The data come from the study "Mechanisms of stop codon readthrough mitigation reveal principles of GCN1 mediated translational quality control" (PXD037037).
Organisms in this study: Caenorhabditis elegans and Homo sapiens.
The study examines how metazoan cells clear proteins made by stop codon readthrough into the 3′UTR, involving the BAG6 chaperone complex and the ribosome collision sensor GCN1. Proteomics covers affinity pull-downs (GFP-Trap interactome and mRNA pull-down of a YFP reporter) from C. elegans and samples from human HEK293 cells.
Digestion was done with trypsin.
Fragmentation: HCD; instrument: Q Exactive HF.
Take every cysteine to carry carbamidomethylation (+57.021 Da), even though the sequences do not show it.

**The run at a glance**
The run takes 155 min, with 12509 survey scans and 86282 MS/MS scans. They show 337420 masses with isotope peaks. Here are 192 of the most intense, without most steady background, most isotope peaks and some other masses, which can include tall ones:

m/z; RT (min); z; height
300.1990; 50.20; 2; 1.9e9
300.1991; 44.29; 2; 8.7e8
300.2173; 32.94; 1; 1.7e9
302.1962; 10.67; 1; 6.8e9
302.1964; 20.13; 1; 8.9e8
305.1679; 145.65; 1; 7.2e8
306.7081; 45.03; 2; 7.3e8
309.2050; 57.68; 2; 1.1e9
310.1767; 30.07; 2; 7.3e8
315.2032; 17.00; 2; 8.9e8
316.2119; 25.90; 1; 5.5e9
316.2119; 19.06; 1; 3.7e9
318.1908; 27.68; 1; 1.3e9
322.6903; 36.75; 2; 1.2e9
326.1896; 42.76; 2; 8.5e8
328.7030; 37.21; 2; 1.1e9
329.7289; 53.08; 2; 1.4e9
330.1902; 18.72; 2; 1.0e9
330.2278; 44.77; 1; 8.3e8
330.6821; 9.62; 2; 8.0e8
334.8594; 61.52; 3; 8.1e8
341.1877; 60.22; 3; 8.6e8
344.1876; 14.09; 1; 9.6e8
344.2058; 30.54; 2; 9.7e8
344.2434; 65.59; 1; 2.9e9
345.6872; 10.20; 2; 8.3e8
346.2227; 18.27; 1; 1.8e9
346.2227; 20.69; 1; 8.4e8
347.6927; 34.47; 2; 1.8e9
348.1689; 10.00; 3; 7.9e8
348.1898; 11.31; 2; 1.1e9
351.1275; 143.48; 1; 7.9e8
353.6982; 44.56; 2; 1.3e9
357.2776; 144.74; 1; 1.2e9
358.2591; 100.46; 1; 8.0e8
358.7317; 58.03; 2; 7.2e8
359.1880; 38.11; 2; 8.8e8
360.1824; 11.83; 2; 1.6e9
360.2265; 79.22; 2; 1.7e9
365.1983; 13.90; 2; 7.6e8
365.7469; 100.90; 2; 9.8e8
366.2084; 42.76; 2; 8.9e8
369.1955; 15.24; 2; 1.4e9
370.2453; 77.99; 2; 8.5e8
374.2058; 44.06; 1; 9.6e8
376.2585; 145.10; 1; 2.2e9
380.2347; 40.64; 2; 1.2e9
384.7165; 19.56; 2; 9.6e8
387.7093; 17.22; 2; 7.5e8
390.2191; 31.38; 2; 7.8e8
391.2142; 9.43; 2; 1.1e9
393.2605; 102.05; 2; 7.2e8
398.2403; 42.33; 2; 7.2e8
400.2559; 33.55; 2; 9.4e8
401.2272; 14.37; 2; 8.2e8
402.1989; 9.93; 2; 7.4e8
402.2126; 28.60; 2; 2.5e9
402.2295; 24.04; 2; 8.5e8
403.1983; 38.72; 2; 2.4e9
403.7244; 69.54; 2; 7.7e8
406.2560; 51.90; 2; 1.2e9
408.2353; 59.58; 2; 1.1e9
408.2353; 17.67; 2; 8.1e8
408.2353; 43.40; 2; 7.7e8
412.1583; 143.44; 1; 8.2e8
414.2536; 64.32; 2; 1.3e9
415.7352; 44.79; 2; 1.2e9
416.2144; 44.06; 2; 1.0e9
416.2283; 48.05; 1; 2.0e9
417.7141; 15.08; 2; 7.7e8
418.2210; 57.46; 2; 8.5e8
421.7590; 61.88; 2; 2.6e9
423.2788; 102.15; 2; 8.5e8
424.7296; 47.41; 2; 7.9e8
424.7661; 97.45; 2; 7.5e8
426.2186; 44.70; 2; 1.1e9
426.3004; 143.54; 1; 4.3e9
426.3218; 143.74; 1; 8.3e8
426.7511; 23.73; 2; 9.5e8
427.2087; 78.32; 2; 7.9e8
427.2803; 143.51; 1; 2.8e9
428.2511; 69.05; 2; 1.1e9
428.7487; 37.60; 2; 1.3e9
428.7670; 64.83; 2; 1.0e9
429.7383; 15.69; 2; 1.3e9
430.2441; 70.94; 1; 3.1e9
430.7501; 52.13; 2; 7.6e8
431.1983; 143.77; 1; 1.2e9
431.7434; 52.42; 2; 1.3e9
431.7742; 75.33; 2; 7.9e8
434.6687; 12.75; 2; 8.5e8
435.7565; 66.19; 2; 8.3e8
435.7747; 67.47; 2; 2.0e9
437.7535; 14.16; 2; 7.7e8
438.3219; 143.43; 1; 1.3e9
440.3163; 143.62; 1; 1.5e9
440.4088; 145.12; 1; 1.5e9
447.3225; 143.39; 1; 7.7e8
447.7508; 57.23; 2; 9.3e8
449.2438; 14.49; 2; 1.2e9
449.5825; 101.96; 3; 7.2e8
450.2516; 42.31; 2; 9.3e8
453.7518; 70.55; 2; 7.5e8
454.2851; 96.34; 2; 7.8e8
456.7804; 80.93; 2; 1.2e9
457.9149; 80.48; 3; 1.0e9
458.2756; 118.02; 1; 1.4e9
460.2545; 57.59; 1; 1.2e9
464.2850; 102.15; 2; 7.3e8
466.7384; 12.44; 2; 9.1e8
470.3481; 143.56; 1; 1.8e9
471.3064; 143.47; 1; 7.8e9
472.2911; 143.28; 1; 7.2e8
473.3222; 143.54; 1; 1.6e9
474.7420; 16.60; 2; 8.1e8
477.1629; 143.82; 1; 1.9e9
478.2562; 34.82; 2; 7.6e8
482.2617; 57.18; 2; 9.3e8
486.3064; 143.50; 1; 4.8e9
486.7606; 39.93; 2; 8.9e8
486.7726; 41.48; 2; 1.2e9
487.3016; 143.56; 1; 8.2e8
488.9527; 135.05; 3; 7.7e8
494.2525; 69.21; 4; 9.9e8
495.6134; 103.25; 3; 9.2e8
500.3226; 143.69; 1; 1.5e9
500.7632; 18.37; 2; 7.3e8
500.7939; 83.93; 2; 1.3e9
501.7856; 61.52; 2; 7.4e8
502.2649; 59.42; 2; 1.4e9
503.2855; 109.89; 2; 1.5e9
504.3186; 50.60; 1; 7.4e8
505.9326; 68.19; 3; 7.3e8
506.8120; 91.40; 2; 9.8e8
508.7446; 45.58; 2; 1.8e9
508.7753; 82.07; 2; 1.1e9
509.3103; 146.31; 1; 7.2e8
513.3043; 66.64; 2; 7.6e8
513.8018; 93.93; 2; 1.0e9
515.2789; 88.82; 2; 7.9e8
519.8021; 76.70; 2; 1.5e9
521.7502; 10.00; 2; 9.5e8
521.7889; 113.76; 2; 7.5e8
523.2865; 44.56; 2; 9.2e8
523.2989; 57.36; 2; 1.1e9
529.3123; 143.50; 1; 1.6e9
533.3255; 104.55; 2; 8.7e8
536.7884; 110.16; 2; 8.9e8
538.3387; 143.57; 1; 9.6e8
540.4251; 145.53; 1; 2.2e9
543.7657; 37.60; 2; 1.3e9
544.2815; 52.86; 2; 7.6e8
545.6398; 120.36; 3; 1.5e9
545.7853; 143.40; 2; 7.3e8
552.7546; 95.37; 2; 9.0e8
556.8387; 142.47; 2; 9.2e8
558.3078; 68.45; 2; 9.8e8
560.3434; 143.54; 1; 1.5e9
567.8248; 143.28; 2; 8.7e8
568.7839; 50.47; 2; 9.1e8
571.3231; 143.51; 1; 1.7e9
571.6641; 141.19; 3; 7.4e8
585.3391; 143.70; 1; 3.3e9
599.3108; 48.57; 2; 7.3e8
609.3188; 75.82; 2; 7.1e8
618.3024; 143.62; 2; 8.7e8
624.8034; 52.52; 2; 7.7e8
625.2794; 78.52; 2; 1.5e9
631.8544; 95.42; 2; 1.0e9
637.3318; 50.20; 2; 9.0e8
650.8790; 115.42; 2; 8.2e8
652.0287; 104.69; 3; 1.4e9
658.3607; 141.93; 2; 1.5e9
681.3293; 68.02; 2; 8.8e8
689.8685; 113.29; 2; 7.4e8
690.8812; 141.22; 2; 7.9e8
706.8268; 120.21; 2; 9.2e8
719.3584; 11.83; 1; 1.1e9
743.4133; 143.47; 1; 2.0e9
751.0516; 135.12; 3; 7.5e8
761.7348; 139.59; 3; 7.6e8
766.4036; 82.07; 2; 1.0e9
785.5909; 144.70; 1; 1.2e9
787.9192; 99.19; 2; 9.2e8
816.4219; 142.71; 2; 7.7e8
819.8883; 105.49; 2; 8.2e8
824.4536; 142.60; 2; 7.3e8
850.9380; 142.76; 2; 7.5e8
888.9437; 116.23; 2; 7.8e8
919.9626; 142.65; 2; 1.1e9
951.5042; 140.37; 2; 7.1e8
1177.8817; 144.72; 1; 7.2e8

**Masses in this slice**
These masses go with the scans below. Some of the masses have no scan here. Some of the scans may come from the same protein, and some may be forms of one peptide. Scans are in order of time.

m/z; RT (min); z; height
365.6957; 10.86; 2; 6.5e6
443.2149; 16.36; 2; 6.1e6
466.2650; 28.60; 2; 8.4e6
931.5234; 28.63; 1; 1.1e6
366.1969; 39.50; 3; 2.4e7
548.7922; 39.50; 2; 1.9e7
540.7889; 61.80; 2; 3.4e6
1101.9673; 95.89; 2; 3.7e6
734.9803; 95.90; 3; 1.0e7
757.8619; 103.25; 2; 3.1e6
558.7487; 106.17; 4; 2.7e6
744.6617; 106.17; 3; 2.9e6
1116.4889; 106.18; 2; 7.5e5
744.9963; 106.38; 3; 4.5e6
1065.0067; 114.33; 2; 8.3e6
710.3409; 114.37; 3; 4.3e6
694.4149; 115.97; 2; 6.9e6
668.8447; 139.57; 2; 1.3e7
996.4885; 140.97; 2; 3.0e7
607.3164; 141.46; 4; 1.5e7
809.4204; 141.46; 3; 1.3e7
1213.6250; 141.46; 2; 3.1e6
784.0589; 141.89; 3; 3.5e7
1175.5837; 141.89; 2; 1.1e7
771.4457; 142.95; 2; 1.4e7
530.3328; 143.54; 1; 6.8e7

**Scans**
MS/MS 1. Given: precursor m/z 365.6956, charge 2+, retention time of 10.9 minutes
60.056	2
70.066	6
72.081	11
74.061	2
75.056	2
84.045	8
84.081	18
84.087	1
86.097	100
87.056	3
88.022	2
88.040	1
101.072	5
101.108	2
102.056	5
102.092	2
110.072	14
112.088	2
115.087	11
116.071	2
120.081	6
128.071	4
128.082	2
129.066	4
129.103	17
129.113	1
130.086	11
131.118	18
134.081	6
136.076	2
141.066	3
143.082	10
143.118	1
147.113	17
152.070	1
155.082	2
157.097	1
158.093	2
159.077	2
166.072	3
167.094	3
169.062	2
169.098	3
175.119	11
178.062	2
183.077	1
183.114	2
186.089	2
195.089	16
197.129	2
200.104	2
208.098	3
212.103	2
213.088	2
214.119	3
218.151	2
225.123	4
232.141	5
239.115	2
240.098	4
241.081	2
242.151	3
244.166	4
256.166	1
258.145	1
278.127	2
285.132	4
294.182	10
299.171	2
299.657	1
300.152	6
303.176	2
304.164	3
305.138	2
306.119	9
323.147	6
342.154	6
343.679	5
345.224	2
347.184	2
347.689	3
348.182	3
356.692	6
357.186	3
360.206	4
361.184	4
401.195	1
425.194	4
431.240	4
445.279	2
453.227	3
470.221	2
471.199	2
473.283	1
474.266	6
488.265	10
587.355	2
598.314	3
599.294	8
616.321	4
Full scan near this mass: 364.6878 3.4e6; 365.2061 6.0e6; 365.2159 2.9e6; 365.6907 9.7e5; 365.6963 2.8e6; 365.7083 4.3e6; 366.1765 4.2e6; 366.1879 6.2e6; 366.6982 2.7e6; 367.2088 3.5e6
Ions assigned: none
Hits: no peptide assigned

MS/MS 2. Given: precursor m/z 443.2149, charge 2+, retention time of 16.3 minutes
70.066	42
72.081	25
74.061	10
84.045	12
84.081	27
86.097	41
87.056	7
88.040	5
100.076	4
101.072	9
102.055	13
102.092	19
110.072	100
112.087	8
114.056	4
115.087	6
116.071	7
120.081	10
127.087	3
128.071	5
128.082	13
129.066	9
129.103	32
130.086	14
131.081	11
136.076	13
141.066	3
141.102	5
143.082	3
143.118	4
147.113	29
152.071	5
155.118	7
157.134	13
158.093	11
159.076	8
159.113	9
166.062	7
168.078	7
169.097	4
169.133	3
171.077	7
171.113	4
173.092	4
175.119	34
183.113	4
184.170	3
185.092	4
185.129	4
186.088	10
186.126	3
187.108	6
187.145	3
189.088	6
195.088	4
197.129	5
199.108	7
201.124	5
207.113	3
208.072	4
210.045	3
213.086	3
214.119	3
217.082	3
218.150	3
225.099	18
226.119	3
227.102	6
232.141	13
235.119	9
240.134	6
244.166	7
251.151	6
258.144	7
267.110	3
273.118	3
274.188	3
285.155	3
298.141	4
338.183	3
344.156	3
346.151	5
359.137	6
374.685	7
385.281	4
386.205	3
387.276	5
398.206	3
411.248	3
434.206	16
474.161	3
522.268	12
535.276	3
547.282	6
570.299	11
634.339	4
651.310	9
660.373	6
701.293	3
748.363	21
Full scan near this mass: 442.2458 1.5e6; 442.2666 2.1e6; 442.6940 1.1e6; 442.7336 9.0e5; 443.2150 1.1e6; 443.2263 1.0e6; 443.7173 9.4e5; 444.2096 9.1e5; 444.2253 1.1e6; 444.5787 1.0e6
Ions assigned: y1 175.12, y4 522.27, y5 651.31, y6 748.36, y6++ 374.69, b2 235.12, y1-NH3 158.09, b3-H2O 346.15, p-H2O++ 434.21, PEA internal 298.14, P immonium 70.07, E-H2O immonium 84.05, E immonium 102.06, H immonium 110.07, R-NH3 immonium 112.09, F immonium 120.08
Hits:
1. HPEAFER [0.90]

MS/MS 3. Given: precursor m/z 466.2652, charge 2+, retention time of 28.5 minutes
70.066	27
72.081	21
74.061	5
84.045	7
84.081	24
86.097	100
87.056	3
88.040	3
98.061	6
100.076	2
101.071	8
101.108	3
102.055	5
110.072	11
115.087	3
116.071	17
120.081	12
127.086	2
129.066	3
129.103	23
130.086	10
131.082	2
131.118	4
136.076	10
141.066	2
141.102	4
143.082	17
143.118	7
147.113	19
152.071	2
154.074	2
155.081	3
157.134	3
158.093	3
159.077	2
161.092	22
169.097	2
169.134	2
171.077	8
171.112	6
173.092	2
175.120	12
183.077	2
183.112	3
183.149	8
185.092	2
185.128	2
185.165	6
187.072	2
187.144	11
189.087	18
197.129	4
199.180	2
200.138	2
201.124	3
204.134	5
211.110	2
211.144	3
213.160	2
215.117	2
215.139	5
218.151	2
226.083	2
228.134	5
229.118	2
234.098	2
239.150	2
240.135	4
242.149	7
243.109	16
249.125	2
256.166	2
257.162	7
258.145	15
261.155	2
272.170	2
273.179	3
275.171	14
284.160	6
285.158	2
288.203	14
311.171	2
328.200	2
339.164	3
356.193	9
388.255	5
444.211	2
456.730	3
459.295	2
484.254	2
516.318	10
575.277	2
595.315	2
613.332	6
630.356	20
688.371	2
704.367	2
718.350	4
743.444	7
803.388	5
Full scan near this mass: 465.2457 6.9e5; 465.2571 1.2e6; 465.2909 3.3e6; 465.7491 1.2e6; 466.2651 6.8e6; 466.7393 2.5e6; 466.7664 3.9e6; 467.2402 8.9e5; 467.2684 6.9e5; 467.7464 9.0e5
Ions assigned: y1 147.11, y2 275.17, y3 388.26, y4 459.30, y5 516.32, y6 630.36, y7 743.44, b2 189.09, y1-H2O 129.10, y1-NH3 130.09, y2-H2O 257.16, y2-NH3 258.15, y6-NH3 613.33, b2-H2O 171.08, b3-H2O 284.16, a2 161.09, GAI internal 242.15, NGA internal 243.11, ING internal 285.16, INGA internal 356.19, T immonium 74.06, Q-NH3 immonium 84.05, K-NH3 immonium 84.08, L/I immonium 86.10, N immonium 87.06, Q immonium 101.07, K immonium 101.11
Hits:
1. STINGAIQK [0.99]

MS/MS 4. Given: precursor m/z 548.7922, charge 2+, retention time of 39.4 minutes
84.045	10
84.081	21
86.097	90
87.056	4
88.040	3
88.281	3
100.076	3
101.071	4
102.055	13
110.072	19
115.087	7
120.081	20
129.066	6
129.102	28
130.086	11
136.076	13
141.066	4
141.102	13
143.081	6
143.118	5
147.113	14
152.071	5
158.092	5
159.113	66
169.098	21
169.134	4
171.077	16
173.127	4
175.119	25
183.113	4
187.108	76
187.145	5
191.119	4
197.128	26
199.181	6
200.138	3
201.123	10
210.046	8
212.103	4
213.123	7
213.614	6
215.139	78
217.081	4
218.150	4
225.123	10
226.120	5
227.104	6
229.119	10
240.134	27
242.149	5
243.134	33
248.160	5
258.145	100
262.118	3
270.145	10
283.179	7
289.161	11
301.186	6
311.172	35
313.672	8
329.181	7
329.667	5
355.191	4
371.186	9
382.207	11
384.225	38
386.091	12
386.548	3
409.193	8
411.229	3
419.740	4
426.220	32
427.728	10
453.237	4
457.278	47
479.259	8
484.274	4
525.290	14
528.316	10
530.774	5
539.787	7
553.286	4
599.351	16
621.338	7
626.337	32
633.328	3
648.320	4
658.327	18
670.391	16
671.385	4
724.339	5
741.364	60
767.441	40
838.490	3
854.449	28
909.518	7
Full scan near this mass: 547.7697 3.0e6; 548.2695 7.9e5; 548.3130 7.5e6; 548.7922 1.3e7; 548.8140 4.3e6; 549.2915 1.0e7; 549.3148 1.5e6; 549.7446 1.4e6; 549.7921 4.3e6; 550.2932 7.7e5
Ions assigned: y1 175.12, y2 289.16, y3 426.22, y4 525.29, y5 626.34, y5++ 313.67, y6 741.36, y6++ 371.19, y7 854.45, y7++ 427.73, y8++ 484.27, b2 243.13, y1-NH3 158.09, y3-NH3 409.19, y6-NH3 724.34, b2-H2O 225.12, b4-H2O 453.24, a1 102.06, a2 215.14, p-H2O++ 539.79, E-H2O immonium 84.05, L/I immonium 86.10, N immonium 87.06, D immonium 88.04, H immonium 110.07
Hits:
1. ELIDTVHNR [0.99]

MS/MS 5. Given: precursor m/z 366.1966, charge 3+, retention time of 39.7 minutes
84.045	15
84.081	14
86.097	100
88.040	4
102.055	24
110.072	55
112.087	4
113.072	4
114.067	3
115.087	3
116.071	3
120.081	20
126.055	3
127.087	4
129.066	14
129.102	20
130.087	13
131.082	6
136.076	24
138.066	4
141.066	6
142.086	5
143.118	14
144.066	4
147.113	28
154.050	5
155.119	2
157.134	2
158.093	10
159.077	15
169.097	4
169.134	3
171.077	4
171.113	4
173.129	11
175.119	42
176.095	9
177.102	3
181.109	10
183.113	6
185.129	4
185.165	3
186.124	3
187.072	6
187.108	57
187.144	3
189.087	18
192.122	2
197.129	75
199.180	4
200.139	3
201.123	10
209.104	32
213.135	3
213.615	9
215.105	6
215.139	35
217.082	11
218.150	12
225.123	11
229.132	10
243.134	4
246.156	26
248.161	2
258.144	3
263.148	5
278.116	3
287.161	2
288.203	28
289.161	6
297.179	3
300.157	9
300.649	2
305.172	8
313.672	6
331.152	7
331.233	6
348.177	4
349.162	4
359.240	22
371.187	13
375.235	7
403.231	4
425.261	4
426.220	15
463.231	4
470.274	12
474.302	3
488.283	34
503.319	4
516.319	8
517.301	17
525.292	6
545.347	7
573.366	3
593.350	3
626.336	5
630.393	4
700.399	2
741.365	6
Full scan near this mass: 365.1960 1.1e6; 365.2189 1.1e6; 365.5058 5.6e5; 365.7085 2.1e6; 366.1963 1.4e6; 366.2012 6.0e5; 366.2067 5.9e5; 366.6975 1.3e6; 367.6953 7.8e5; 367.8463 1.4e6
The same neutral mass as scan 4, at another charge and at about the same time. The peaks in common include that scan's y1, y2, y3, y4, y5, y5++, y6 and y6++.
Ions assigned: y1 175.12, y2 289.16, y3 426.22, y3++ 213.62, y4 525.29, y4++ 263.15, y5 626.34, y5++ 313.67, y6 741.37, y6++ 371.19, b2 243.13, y1-NH3 158.09, b2-H2O 225.12, a1 102.06, a2 215.14, E-H2O immonium 84.05, L/I immonium 86.10, D immonium 88.04, H immonium 110.07, R-NH3 immonium 112.09
Hits:
1. ELIDTVHNR [0.99]

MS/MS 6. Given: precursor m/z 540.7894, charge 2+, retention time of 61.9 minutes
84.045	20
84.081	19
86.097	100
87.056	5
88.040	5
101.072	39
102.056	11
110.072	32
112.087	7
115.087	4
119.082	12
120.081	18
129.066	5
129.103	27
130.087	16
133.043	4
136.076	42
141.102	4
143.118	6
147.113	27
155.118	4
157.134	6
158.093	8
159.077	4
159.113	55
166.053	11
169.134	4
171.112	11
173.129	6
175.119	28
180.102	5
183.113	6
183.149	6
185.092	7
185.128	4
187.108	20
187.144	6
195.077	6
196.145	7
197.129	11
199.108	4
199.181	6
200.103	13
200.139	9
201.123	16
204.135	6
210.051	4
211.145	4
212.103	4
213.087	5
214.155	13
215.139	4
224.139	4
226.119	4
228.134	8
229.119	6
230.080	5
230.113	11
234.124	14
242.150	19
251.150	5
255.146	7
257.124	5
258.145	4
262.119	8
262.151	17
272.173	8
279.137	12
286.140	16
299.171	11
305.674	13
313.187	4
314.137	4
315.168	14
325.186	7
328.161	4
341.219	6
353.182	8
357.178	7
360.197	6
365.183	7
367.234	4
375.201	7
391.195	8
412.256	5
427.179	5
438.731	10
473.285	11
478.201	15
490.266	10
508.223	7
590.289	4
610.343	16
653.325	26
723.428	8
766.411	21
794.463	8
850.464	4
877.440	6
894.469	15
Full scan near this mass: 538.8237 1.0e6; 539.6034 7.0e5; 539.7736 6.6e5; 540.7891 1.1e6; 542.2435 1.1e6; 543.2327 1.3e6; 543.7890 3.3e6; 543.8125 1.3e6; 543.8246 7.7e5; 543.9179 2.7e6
Ions assigned: y1 175.12, y2 262.15, y3 391.20, y4 490.27, y5 653.33, y6 766.41, y7 894.47, b2 187.11, b3 315.17, y1-NH3 158.09, y7-NH3 877.44, y7-H2O++ 438.73, a2 159.11, VQI internal 341.22, E-H2O immonium 84.05, L/I immonium 86.10, Q immonium 101.07, E immonium 102.06, R-NH3 immonium 112.09, Y immonium 136.08
Hits:
1. SVQIYVESR [0.99]

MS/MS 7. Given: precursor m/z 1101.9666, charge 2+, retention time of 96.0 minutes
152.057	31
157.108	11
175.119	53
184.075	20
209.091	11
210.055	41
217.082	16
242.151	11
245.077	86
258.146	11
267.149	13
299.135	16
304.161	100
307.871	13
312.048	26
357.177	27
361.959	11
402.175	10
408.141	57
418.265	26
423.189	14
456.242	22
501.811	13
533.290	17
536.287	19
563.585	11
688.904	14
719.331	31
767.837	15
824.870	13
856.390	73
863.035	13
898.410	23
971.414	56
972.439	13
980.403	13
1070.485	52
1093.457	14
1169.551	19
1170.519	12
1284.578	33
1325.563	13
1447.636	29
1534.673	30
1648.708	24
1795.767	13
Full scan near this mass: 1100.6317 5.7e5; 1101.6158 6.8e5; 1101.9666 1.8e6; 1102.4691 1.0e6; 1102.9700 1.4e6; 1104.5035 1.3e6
Ions assigned: y1 175.12, y2 304.16, y6 719.33, y7 856.39, y8 971.41, y9 1070.49, y10 1169.55, y11 1284.58, y12 1447.64, y13 1534.67, y13++ 767.84, y14 1648.71, y14++ 824.87, y15 1795.77, b2 245.08, b3 408.14, y1-H2O 157.11, a2 217.08, p-NH3++ 1093.46
Hits:
1. DEYFNSYDVVDHNSVDER [0.99]

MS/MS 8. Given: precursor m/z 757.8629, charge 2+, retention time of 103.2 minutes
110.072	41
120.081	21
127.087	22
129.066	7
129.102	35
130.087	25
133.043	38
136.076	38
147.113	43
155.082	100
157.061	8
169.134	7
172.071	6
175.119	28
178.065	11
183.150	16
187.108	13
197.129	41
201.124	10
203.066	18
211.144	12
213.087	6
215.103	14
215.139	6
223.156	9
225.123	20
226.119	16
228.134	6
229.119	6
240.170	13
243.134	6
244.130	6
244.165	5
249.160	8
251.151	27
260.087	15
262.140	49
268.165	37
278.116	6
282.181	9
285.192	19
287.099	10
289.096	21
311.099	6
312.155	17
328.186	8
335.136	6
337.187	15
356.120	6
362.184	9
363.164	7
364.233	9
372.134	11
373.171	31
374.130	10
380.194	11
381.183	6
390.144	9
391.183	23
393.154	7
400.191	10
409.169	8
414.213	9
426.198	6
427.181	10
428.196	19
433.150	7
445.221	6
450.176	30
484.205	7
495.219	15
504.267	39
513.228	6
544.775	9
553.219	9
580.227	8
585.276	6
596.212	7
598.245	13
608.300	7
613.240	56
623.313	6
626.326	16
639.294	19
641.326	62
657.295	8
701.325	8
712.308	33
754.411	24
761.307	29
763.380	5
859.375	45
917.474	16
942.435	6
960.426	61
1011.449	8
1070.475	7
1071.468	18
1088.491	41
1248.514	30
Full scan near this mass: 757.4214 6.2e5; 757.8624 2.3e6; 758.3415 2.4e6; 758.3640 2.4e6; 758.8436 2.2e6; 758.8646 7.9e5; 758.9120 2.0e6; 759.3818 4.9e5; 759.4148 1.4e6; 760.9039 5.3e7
Ions assigned: y1 147.11, y2 262.14, y3 391.18, y4 504.27, y5 641.33, y6 754.41, y7 917.47, y9++ 544.78, b2 225.12, b3 312.16, b4 427.18, b5 484.21, b6 598.25, b7 761.31, b9 1011.45, y1-H2O 129.10, y1-NH3 130.09, y2-H2O 244.13, y3-H2O 373.17, y5-H2O 623.31, b4-H2O 409.17, a2 197.13, SDG internal 260.09, DGN internal 287.10, GNY internal 335.14, HLE-H2O internal 362.18, IHL internal 364.23, SDGN internal 374.13, HLE internal 380.19, YIH internal 414.21, HLED internal 495.22, H immonium 110.07, Y immonium 136.08
Hits:
1. (-17.03)-QLSDGNYIHLEDK [0.99]

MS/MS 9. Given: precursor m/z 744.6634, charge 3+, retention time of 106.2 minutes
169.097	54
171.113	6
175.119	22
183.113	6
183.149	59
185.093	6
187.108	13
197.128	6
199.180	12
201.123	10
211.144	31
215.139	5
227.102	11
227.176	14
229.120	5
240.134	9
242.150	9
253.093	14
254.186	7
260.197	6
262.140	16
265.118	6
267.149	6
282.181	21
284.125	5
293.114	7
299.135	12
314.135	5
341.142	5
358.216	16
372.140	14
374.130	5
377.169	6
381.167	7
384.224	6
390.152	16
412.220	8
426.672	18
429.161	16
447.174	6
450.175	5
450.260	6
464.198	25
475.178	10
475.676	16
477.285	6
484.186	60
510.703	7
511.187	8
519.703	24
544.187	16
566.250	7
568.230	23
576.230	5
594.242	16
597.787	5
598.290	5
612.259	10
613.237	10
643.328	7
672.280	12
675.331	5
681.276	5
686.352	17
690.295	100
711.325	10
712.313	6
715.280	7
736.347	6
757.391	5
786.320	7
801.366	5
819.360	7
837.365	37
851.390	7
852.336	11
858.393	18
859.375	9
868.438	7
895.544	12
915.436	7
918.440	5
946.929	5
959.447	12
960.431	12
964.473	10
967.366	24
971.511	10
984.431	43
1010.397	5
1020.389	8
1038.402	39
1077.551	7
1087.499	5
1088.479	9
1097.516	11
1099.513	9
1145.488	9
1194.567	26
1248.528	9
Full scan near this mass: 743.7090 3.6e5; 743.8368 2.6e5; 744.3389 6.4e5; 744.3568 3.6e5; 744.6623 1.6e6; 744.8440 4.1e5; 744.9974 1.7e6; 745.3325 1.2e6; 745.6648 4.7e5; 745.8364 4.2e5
Ions assigned: y2 262.14, y3 377.17, y4 464.20, y6 690.30, y7 837.37, y8 984.43, y9 1097.52, y10 1194.57, y10++ 597.79, b2 253.09, b3 390.15, b4 447.17, b5 594.24, b6 681.28, b6++ 341.14, b8 852.34, b8++ 426.67, b9 967.37, b9++ 484.19, b10 1038.40, b10++ 519.70, b11++ 568.23, b12 1248.53, y6-H2O 672.28, b3-H2O 372.14, b4-H2O 429.16, b5-H2O 576.23, b9-H2O++ 475.18, b9-NH3++ 475.68, b10-H2O 1020.39, b10-H2O++ 510.70, b10-NH3++ 511.19, a5 566.25, AP internal 169.10, PI-CO internal 183.15, PI internal 211.14, PE internal 227.10, API internal 282.18, DAP internal 284.13, PES internal 314.14, SGND internal 374.13, PESDD internal 544.19, y10++ iso1 598.29
Hits:
1. DHHGFSGNDAPIFFPESDDK [0.99]

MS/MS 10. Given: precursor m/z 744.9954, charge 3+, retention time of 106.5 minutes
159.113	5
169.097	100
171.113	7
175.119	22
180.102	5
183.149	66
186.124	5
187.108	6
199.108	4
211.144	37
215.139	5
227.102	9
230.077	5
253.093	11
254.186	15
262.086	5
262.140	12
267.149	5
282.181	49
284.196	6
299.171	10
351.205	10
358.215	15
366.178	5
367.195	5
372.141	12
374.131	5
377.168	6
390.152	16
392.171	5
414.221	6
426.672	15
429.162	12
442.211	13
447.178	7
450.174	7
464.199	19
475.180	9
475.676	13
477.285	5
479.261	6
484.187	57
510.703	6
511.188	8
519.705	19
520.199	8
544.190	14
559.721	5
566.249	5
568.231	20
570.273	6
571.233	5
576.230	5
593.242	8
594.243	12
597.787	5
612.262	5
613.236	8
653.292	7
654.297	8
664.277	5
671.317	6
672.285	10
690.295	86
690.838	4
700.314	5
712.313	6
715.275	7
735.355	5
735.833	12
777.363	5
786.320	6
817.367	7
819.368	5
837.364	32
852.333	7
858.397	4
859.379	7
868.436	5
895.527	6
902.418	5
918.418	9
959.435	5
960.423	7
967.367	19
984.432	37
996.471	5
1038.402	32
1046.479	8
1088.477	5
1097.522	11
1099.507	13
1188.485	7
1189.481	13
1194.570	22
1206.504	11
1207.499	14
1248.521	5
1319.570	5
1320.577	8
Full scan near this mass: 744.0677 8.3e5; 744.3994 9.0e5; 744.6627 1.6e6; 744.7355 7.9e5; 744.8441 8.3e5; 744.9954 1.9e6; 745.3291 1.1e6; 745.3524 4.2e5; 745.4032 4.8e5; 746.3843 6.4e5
Ions assigned: y2 262.14, y3 377.17, y4 464.20, y5 593.24, y6 690.30, y7 837.36, y8 984.43, y9 1097.52, y10 1194.57, y10++ 597.79, b2 253.09, b3 390.15, b4 447.18, b5 594.24, b8 852.33, b8++ 426.67, b9 967.37, b9++ 484.19, b10 1038.40, b10++ 519.71, b11++ 568.23, y6-H2O 672.29, b3-H2O 372.14, b4-H2O 429.16, b5-H2O 576.23, b9-H2O++ 475.18, b9-NH3++ 475.68, b10-H2O++ 510.70, b10-NH3++ 511.19, b11-NH3++ 559.72, a5 566.25, AP internal 169.10, PI-CO internal 183.15, PE-CO internal 199.11, PI internal 211.14, PE internal 227.10, ND internal 230.08, API internal 282.18, PIF internal 358.22, SGND internal 374.13, PESDD internal 544.19
Hits:
1. DHHGFSGNDAPIFFPESDDK isolated at M+1 [0.99]

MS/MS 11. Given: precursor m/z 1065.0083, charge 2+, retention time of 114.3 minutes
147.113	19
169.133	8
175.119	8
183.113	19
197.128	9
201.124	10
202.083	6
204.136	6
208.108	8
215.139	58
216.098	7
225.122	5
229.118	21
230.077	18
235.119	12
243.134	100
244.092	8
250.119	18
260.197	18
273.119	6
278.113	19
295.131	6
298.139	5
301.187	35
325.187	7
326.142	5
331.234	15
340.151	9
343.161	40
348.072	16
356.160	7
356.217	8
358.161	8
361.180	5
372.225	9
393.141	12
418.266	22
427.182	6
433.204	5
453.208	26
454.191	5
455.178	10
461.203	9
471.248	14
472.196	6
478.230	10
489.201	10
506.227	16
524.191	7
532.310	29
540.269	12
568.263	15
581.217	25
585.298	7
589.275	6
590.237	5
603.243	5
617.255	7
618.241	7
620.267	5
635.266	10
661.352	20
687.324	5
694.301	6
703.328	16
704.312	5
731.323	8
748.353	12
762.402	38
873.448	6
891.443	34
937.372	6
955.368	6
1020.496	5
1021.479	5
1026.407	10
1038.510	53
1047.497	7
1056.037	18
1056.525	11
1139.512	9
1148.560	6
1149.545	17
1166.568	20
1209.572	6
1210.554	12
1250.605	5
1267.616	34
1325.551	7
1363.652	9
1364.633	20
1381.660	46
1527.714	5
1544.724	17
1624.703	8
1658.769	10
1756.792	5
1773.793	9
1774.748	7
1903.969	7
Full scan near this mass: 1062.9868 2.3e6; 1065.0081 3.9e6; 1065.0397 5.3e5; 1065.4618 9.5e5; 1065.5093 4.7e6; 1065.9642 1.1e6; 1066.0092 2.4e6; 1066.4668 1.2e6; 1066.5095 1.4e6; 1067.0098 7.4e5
Ions assigned: y1 147.11, y2 260.20, y3 331.23, y4 418.27, y5 532.31, y6 661.35, y7 762.40, y8 891.44, y9 1038.51, y10 1166.57, y11 1267.62, y12 1381.66, y13 1544.72, y14 1658.77, y15 1773.79, b2 243.13, b3 356.22, b4 471.25, b6 748.35, y9-H2O 1020.50, y9-NH3 1021.48, y10-H2O 1148.56, y10-NH3 1149.55, y12-H2O 1363.65, y12-NH3 1364.63, b2-H2O 225.12, b5-NH3 568.26, b6-NH3 731.32, a2 215.14, LD-CO internal 201.12, NS internal 202.08, NT internal 216.10, LD internal 229.12, DN internal 230.08, EN internal 244.09, NY-CO internal 250.12, NSA internal 273.12, NY internal 278.11, ELD-H2O internal 340.15, LDN internal 343.16, ELD internal 358.16, DNY internal 393.14, LDNY internal 506.23
Hits:
1. LELDNYNTQFETENSALK [0.99]

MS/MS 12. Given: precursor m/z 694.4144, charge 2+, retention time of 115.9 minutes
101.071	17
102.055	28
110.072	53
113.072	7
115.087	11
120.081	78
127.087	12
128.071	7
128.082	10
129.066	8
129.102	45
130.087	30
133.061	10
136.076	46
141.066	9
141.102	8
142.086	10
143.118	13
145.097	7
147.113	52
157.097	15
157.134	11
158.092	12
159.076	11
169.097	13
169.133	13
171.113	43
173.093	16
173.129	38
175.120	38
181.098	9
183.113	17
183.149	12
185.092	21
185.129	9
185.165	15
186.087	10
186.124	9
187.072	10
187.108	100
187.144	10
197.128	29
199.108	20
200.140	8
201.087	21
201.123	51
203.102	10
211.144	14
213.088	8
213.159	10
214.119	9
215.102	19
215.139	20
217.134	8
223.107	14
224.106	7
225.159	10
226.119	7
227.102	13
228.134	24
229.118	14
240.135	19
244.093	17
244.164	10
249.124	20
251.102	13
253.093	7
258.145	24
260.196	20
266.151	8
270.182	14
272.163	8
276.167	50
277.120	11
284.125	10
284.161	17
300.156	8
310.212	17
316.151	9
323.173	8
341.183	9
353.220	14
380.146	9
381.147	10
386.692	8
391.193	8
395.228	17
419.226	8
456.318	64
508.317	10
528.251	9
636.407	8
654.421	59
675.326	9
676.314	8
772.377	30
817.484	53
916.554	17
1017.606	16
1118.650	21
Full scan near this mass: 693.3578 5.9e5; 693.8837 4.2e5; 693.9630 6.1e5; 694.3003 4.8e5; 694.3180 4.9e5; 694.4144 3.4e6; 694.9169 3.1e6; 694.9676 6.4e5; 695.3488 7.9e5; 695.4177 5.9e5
Ions assigned: y1 147.11, y2 260.20, y4 456.32, y6 654.42, y7 817.48, y8 916.55, y9 1017.61, y10 1118.65, b2 171.11, b3 270.18, y1-H2O 129.10, y1-NH3 130.09, y6-H2O 636.41, b4-H2O 353.22, a2 143.12, GVT-H2O internal 240.14, GVT internal 258.15, PVI internal 310.21, PTPV internal 395.23, PTPVI internal 508.32, Y immonium 136.08
Hits:
1. IGVTTVYPTPVIK [0.99]

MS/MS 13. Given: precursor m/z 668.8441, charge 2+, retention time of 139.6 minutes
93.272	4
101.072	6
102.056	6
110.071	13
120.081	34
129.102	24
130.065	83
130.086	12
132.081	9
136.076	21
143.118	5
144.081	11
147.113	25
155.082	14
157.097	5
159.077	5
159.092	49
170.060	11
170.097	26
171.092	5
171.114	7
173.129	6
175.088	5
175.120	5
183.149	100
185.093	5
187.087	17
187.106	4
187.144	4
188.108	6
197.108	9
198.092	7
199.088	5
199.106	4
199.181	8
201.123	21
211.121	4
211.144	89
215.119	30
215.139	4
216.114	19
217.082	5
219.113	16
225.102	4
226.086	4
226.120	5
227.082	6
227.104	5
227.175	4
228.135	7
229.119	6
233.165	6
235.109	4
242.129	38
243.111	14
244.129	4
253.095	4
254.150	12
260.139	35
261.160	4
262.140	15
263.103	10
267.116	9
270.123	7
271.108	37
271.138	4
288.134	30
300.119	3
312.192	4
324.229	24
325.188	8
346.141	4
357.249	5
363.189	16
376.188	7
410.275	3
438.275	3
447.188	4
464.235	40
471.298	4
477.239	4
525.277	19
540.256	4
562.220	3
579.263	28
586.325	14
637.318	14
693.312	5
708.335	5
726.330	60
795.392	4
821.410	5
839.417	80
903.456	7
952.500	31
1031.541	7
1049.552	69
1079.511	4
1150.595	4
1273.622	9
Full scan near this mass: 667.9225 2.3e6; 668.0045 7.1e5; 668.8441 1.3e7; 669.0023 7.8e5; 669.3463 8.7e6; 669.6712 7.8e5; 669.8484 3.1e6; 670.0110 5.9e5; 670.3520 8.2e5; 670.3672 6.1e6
Ions assigned: y1 147.11, y2 262.14, y3 363.19, y4 464.24, y5 579.26, y6 726.33, y7 839.42, y8 952.50, y9 1049.55, y9++ 525.28, y10 1150.60, b2 288.13, y1-H2O 129.10, y1-NH3 130.09, y2-H2O 244.13, y7-H2O 821.41, y9-H2O 1031.54, b2-H2O 270.12, a2 260.14, TPL internal 312.19, PLL internal 324.23, LFD internal 376.19, PLLF internal 471.30, PLLFD internal 586.33, F immonium 120.08, W immonium 159.09
Hits:
1. WTPLLFDTTDK [0.99]

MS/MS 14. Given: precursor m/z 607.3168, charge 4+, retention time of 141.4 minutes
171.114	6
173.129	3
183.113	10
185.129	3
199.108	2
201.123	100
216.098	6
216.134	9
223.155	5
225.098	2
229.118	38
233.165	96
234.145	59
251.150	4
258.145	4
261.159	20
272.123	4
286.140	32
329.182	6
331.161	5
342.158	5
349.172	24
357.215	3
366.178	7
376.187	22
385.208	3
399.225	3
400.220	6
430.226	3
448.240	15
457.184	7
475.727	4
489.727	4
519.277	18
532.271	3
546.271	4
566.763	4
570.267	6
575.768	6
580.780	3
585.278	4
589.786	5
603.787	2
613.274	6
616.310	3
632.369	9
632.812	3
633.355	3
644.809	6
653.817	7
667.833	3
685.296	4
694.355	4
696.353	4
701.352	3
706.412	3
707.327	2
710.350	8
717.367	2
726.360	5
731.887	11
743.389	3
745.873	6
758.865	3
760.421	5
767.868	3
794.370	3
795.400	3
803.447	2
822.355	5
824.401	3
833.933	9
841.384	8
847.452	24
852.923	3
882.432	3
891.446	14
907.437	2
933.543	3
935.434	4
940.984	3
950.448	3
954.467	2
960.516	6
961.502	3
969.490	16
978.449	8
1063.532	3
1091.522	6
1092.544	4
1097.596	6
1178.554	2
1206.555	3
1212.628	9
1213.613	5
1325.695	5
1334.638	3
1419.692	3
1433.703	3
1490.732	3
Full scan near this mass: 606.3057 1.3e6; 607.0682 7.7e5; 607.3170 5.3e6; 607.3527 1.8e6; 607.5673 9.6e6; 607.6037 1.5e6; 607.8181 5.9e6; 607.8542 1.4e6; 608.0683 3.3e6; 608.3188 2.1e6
Ions assigned: y2 234.15, y3 349.17, y4 448.24, y5 519.28, y7 760.42, y8 847.45, y10 1097.60, y11 1212.63, y12 1325.70, y13++ 731.89, y15++ 833.93, y16++ 891.45, y17++ 940.98, y18++ 969.49, b2 261.16, b3 376.19, y2-H2O 216.13, y3-H2O 331.16, y4-H2O 430.23, y7-NH3 743.39, y16-H2O++ 882.43, a2 233.17, LG internal 171.11, IS-CO internal 173.13, IS-H2O internal 183.11, LA internal 185.13, IS internal 201.12, SQ internal 216.10, HI-CO internal 223.16, LD internal 229.12, HI internal 251.15, GVD internal 272.12, DLG internal 286.14, ISQ internal 329.18, GFH internal 342.16, HID internal 366.18, DLGV internal 385.21, LDLG internal 399.23, SQLA internal 400.22, DGFH internal 457.18
Hits:
1. FLDLGVDGFHIDHISQLAVDSK [0.99]

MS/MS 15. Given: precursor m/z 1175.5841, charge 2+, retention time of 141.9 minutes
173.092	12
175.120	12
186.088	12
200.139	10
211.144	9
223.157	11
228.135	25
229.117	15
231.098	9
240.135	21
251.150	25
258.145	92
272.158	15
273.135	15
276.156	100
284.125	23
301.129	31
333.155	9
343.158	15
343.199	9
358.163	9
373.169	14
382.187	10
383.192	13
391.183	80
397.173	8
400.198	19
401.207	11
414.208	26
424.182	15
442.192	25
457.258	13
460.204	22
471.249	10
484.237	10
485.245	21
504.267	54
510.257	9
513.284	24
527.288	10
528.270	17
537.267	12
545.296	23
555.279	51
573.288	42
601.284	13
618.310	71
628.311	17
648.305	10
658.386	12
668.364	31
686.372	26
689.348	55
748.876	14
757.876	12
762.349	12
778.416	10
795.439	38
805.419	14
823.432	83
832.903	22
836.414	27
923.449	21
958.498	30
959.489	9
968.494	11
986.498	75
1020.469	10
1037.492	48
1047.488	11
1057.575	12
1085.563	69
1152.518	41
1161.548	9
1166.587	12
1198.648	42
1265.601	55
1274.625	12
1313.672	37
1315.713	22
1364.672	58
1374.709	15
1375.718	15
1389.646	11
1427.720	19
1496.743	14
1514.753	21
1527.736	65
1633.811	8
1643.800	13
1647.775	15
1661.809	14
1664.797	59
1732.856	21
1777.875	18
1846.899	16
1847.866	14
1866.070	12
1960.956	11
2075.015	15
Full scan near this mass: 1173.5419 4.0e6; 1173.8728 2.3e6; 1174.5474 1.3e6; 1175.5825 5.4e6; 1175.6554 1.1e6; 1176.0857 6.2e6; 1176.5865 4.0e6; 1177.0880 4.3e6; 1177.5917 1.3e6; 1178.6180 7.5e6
Ions assigned: y2 276.16, y3 391.18, y4 504.27, y5 618.31, y6 689.35, y7 836.41, y8 923.45, y9 1037.49, y10 1152.52, y11 1265.60, y12 1364.67, y13 1527.74, y14 1664.80, y14++ 832.90, y15 1777.88, b2 173.09, b5 460.20, b6 573.29, b7 686.37, b8 823.43, b9 986.50, b10 1085.56, b11 1198.65, b12 1313.67, b13 1427.72, b14 1514.75, b14++ 757.88, b15 1661.81, b16 1732.86, b17 1846.90, b19 2075.02, y2-H2O 258.15, y3-H2O 373.17, y5-NH3 601.28, y9-NH3 1020.47, y14-NH3 1647.78, b3-H2O 284.13, b5-H2O 442.19, b6-H2O 555.28, b7-H2O 668.36, b8-H2O 805.42, b14-H2O 1496.74, b14-H2O++ 748.88, b15-H2O 1643.80, a6 545.30, a8 795.44, a9 958.50, a10 1057.58, p-H2O++ 1166.59, AN internal 186.09, NL-CO internal 200.14, LH-CO internal 223.16, NL internal 228.14, ID internal 229.12, TE internal 231.10, LH internal 251.15, TGL internal 272.16, HY-CO internal 273.14, HY internal 301.13, FAN internal 333.16, LDE internal 358.16, HYV internal 400.20, ETGL internal 401.21, LHYV internal 513.28
Hits:
1. ATETGLLHYVIDNSFANLDEK [0.99]

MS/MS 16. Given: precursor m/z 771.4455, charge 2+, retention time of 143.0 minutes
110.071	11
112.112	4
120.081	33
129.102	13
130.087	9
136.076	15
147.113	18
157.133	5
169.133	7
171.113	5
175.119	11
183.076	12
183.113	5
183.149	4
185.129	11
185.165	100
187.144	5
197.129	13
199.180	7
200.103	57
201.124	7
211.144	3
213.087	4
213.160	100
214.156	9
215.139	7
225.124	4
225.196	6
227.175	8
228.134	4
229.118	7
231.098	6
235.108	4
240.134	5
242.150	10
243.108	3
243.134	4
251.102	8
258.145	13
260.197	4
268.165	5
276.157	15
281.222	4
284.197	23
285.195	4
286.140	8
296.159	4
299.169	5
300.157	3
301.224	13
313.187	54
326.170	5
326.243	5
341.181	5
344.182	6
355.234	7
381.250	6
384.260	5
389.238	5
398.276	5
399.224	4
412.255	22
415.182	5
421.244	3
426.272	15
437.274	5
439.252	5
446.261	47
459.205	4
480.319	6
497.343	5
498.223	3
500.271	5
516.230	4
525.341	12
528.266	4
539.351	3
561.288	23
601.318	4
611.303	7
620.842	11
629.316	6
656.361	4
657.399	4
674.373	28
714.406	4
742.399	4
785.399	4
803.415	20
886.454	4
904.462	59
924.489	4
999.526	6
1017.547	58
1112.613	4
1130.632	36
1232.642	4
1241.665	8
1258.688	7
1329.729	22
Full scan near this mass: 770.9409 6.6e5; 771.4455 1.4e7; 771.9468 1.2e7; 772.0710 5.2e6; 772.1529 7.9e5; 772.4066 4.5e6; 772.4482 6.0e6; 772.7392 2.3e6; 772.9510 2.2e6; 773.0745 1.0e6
Ions assigned: y1 147.11, y2 276.16, y3 389.24, y4 446.26, y5 561.29, y6 674.37, y7 803.42, y8 904.46, y9 1017.55, y10 1130.63, y11 1258.69, y12 1329.73, b2 213.16, b3 284.20, b4 412.26, b5 525.34, y1-H2O 129.10, y1-NH3 130.09, y2-H2O 258.15, y6-H2O 656.36, y7-H2O 785.40, y8-H2O 886.45, y9-H2O++ 500.27, y10-H2O 1112.61, y11-NH3 1241.67, y11-H2O++ 620.84, a2 185.17, a4 384.26, a5 497.34, LA-CO internal 157.13, GL internal 171.11, LA internal 185.13, LT-CO internal 187.14, LT-H2O internal 197.13, LL-CO internal 199.18, AQ internal 200.10, LD-CO internal 201.12, TE-H2O internal 213.09, QL-CO internal 214.16, LT internal 215.14, EL-H2O internal 225.12, LL internal 227.18, LD internal 229.12, TE internal 231.10, QL internal 242.15, EL internal 243.13, LDG internal 286.14, GLE internal 300.16, LAQ internal 313.19, LTE-H2O internal 326.17, LTE internal 344.18, QLL internal 355.23, LDGL internal 399.22, ELDG internal 415.18, LAQL internal 426.27, TELD internal 459.21
Hits:
1. VLAQLLTELDGLEK [0.99]

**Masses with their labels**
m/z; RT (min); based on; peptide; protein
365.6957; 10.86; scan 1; unknown; -
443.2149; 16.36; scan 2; HPEAFER; cdc-48.3
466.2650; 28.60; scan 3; STINGAIQK; atgp-1
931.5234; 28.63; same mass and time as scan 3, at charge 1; STINGAIQK; atgp-1
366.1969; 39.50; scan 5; ELIDTVHNR; atgp-1
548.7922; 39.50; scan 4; ELIDTVHNR; atgp-1
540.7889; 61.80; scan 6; SVQIYVESR; atgp-1
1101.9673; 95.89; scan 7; DEYFNSYDVVDHNSVDER; atgp-1
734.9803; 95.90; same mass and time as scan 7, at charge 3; DEYFNSYDVVDHNSVDER; atgp-1
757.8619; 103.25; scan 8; (-17.03)-QLSDGNYIHLEDK; C14F11.4
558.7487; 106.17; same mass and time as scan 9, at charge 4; DHHGFSGNDAPIFFPESDDK; atgp-1
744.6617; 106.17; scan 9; DHHGFSGNDAPIFFPESDDK; atgp-1
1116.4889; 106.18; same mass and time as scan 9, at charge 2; DHHGFSGNDAPIFFPESDDK; atgp-1
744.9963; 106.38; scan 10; DHHGFSGNDAPIFFPESDDK isolated at M+1; atgp-1
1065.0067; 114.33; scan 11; LELDNYNTQFETENSALK; atgp-1
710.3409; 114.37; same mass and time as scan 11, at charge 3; LELDNYNTQFETENSALK; atgp-1
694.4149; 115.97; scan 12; IGVTTVYPTPVIK; atgp-1
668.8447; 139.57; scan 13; WTPLLFDTTDK; obr-4
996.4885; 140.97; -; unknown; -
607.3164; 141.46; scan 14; FLDLGVDGFHIDHISQLAVDSK; atgp-1
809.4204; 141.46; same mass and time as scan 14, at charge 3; FLDLGVDGFHIDHISQLAVDSK; atgp-1
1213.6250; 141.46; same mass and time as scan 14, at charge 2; FLDLGVDGFHIDHISQLAVDSK; atgp-1
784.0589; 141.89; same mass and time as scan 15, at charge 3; ATETGLLHYVIDNSFANLDEK; atgp-1
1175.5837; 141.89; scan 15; ATETGLLHYVIDNSFANLDEK; atgp-1
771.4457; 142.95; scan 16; VLAQLLTELDGLEK; cdc-48.3
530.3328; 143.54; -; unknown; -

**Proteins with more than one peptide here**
- Scans 2 and 16: 2 peptides of ATPase family protein 2 homolog (cdc-48.3, Q21222). These scans cover residues 481-487 and 580-593 of its 724 residues.
- Scans 3, 4, 5, 6, 7, 9, 10, 11, 12, 14 and 15: 9 peptides of alpha-glucosidase (atgp-1, Q9XVU3). These scans cover residues 136-148, 152-169, 178-186, 260-290, 308-316, 340-360 and 457-494 of its 613 residues.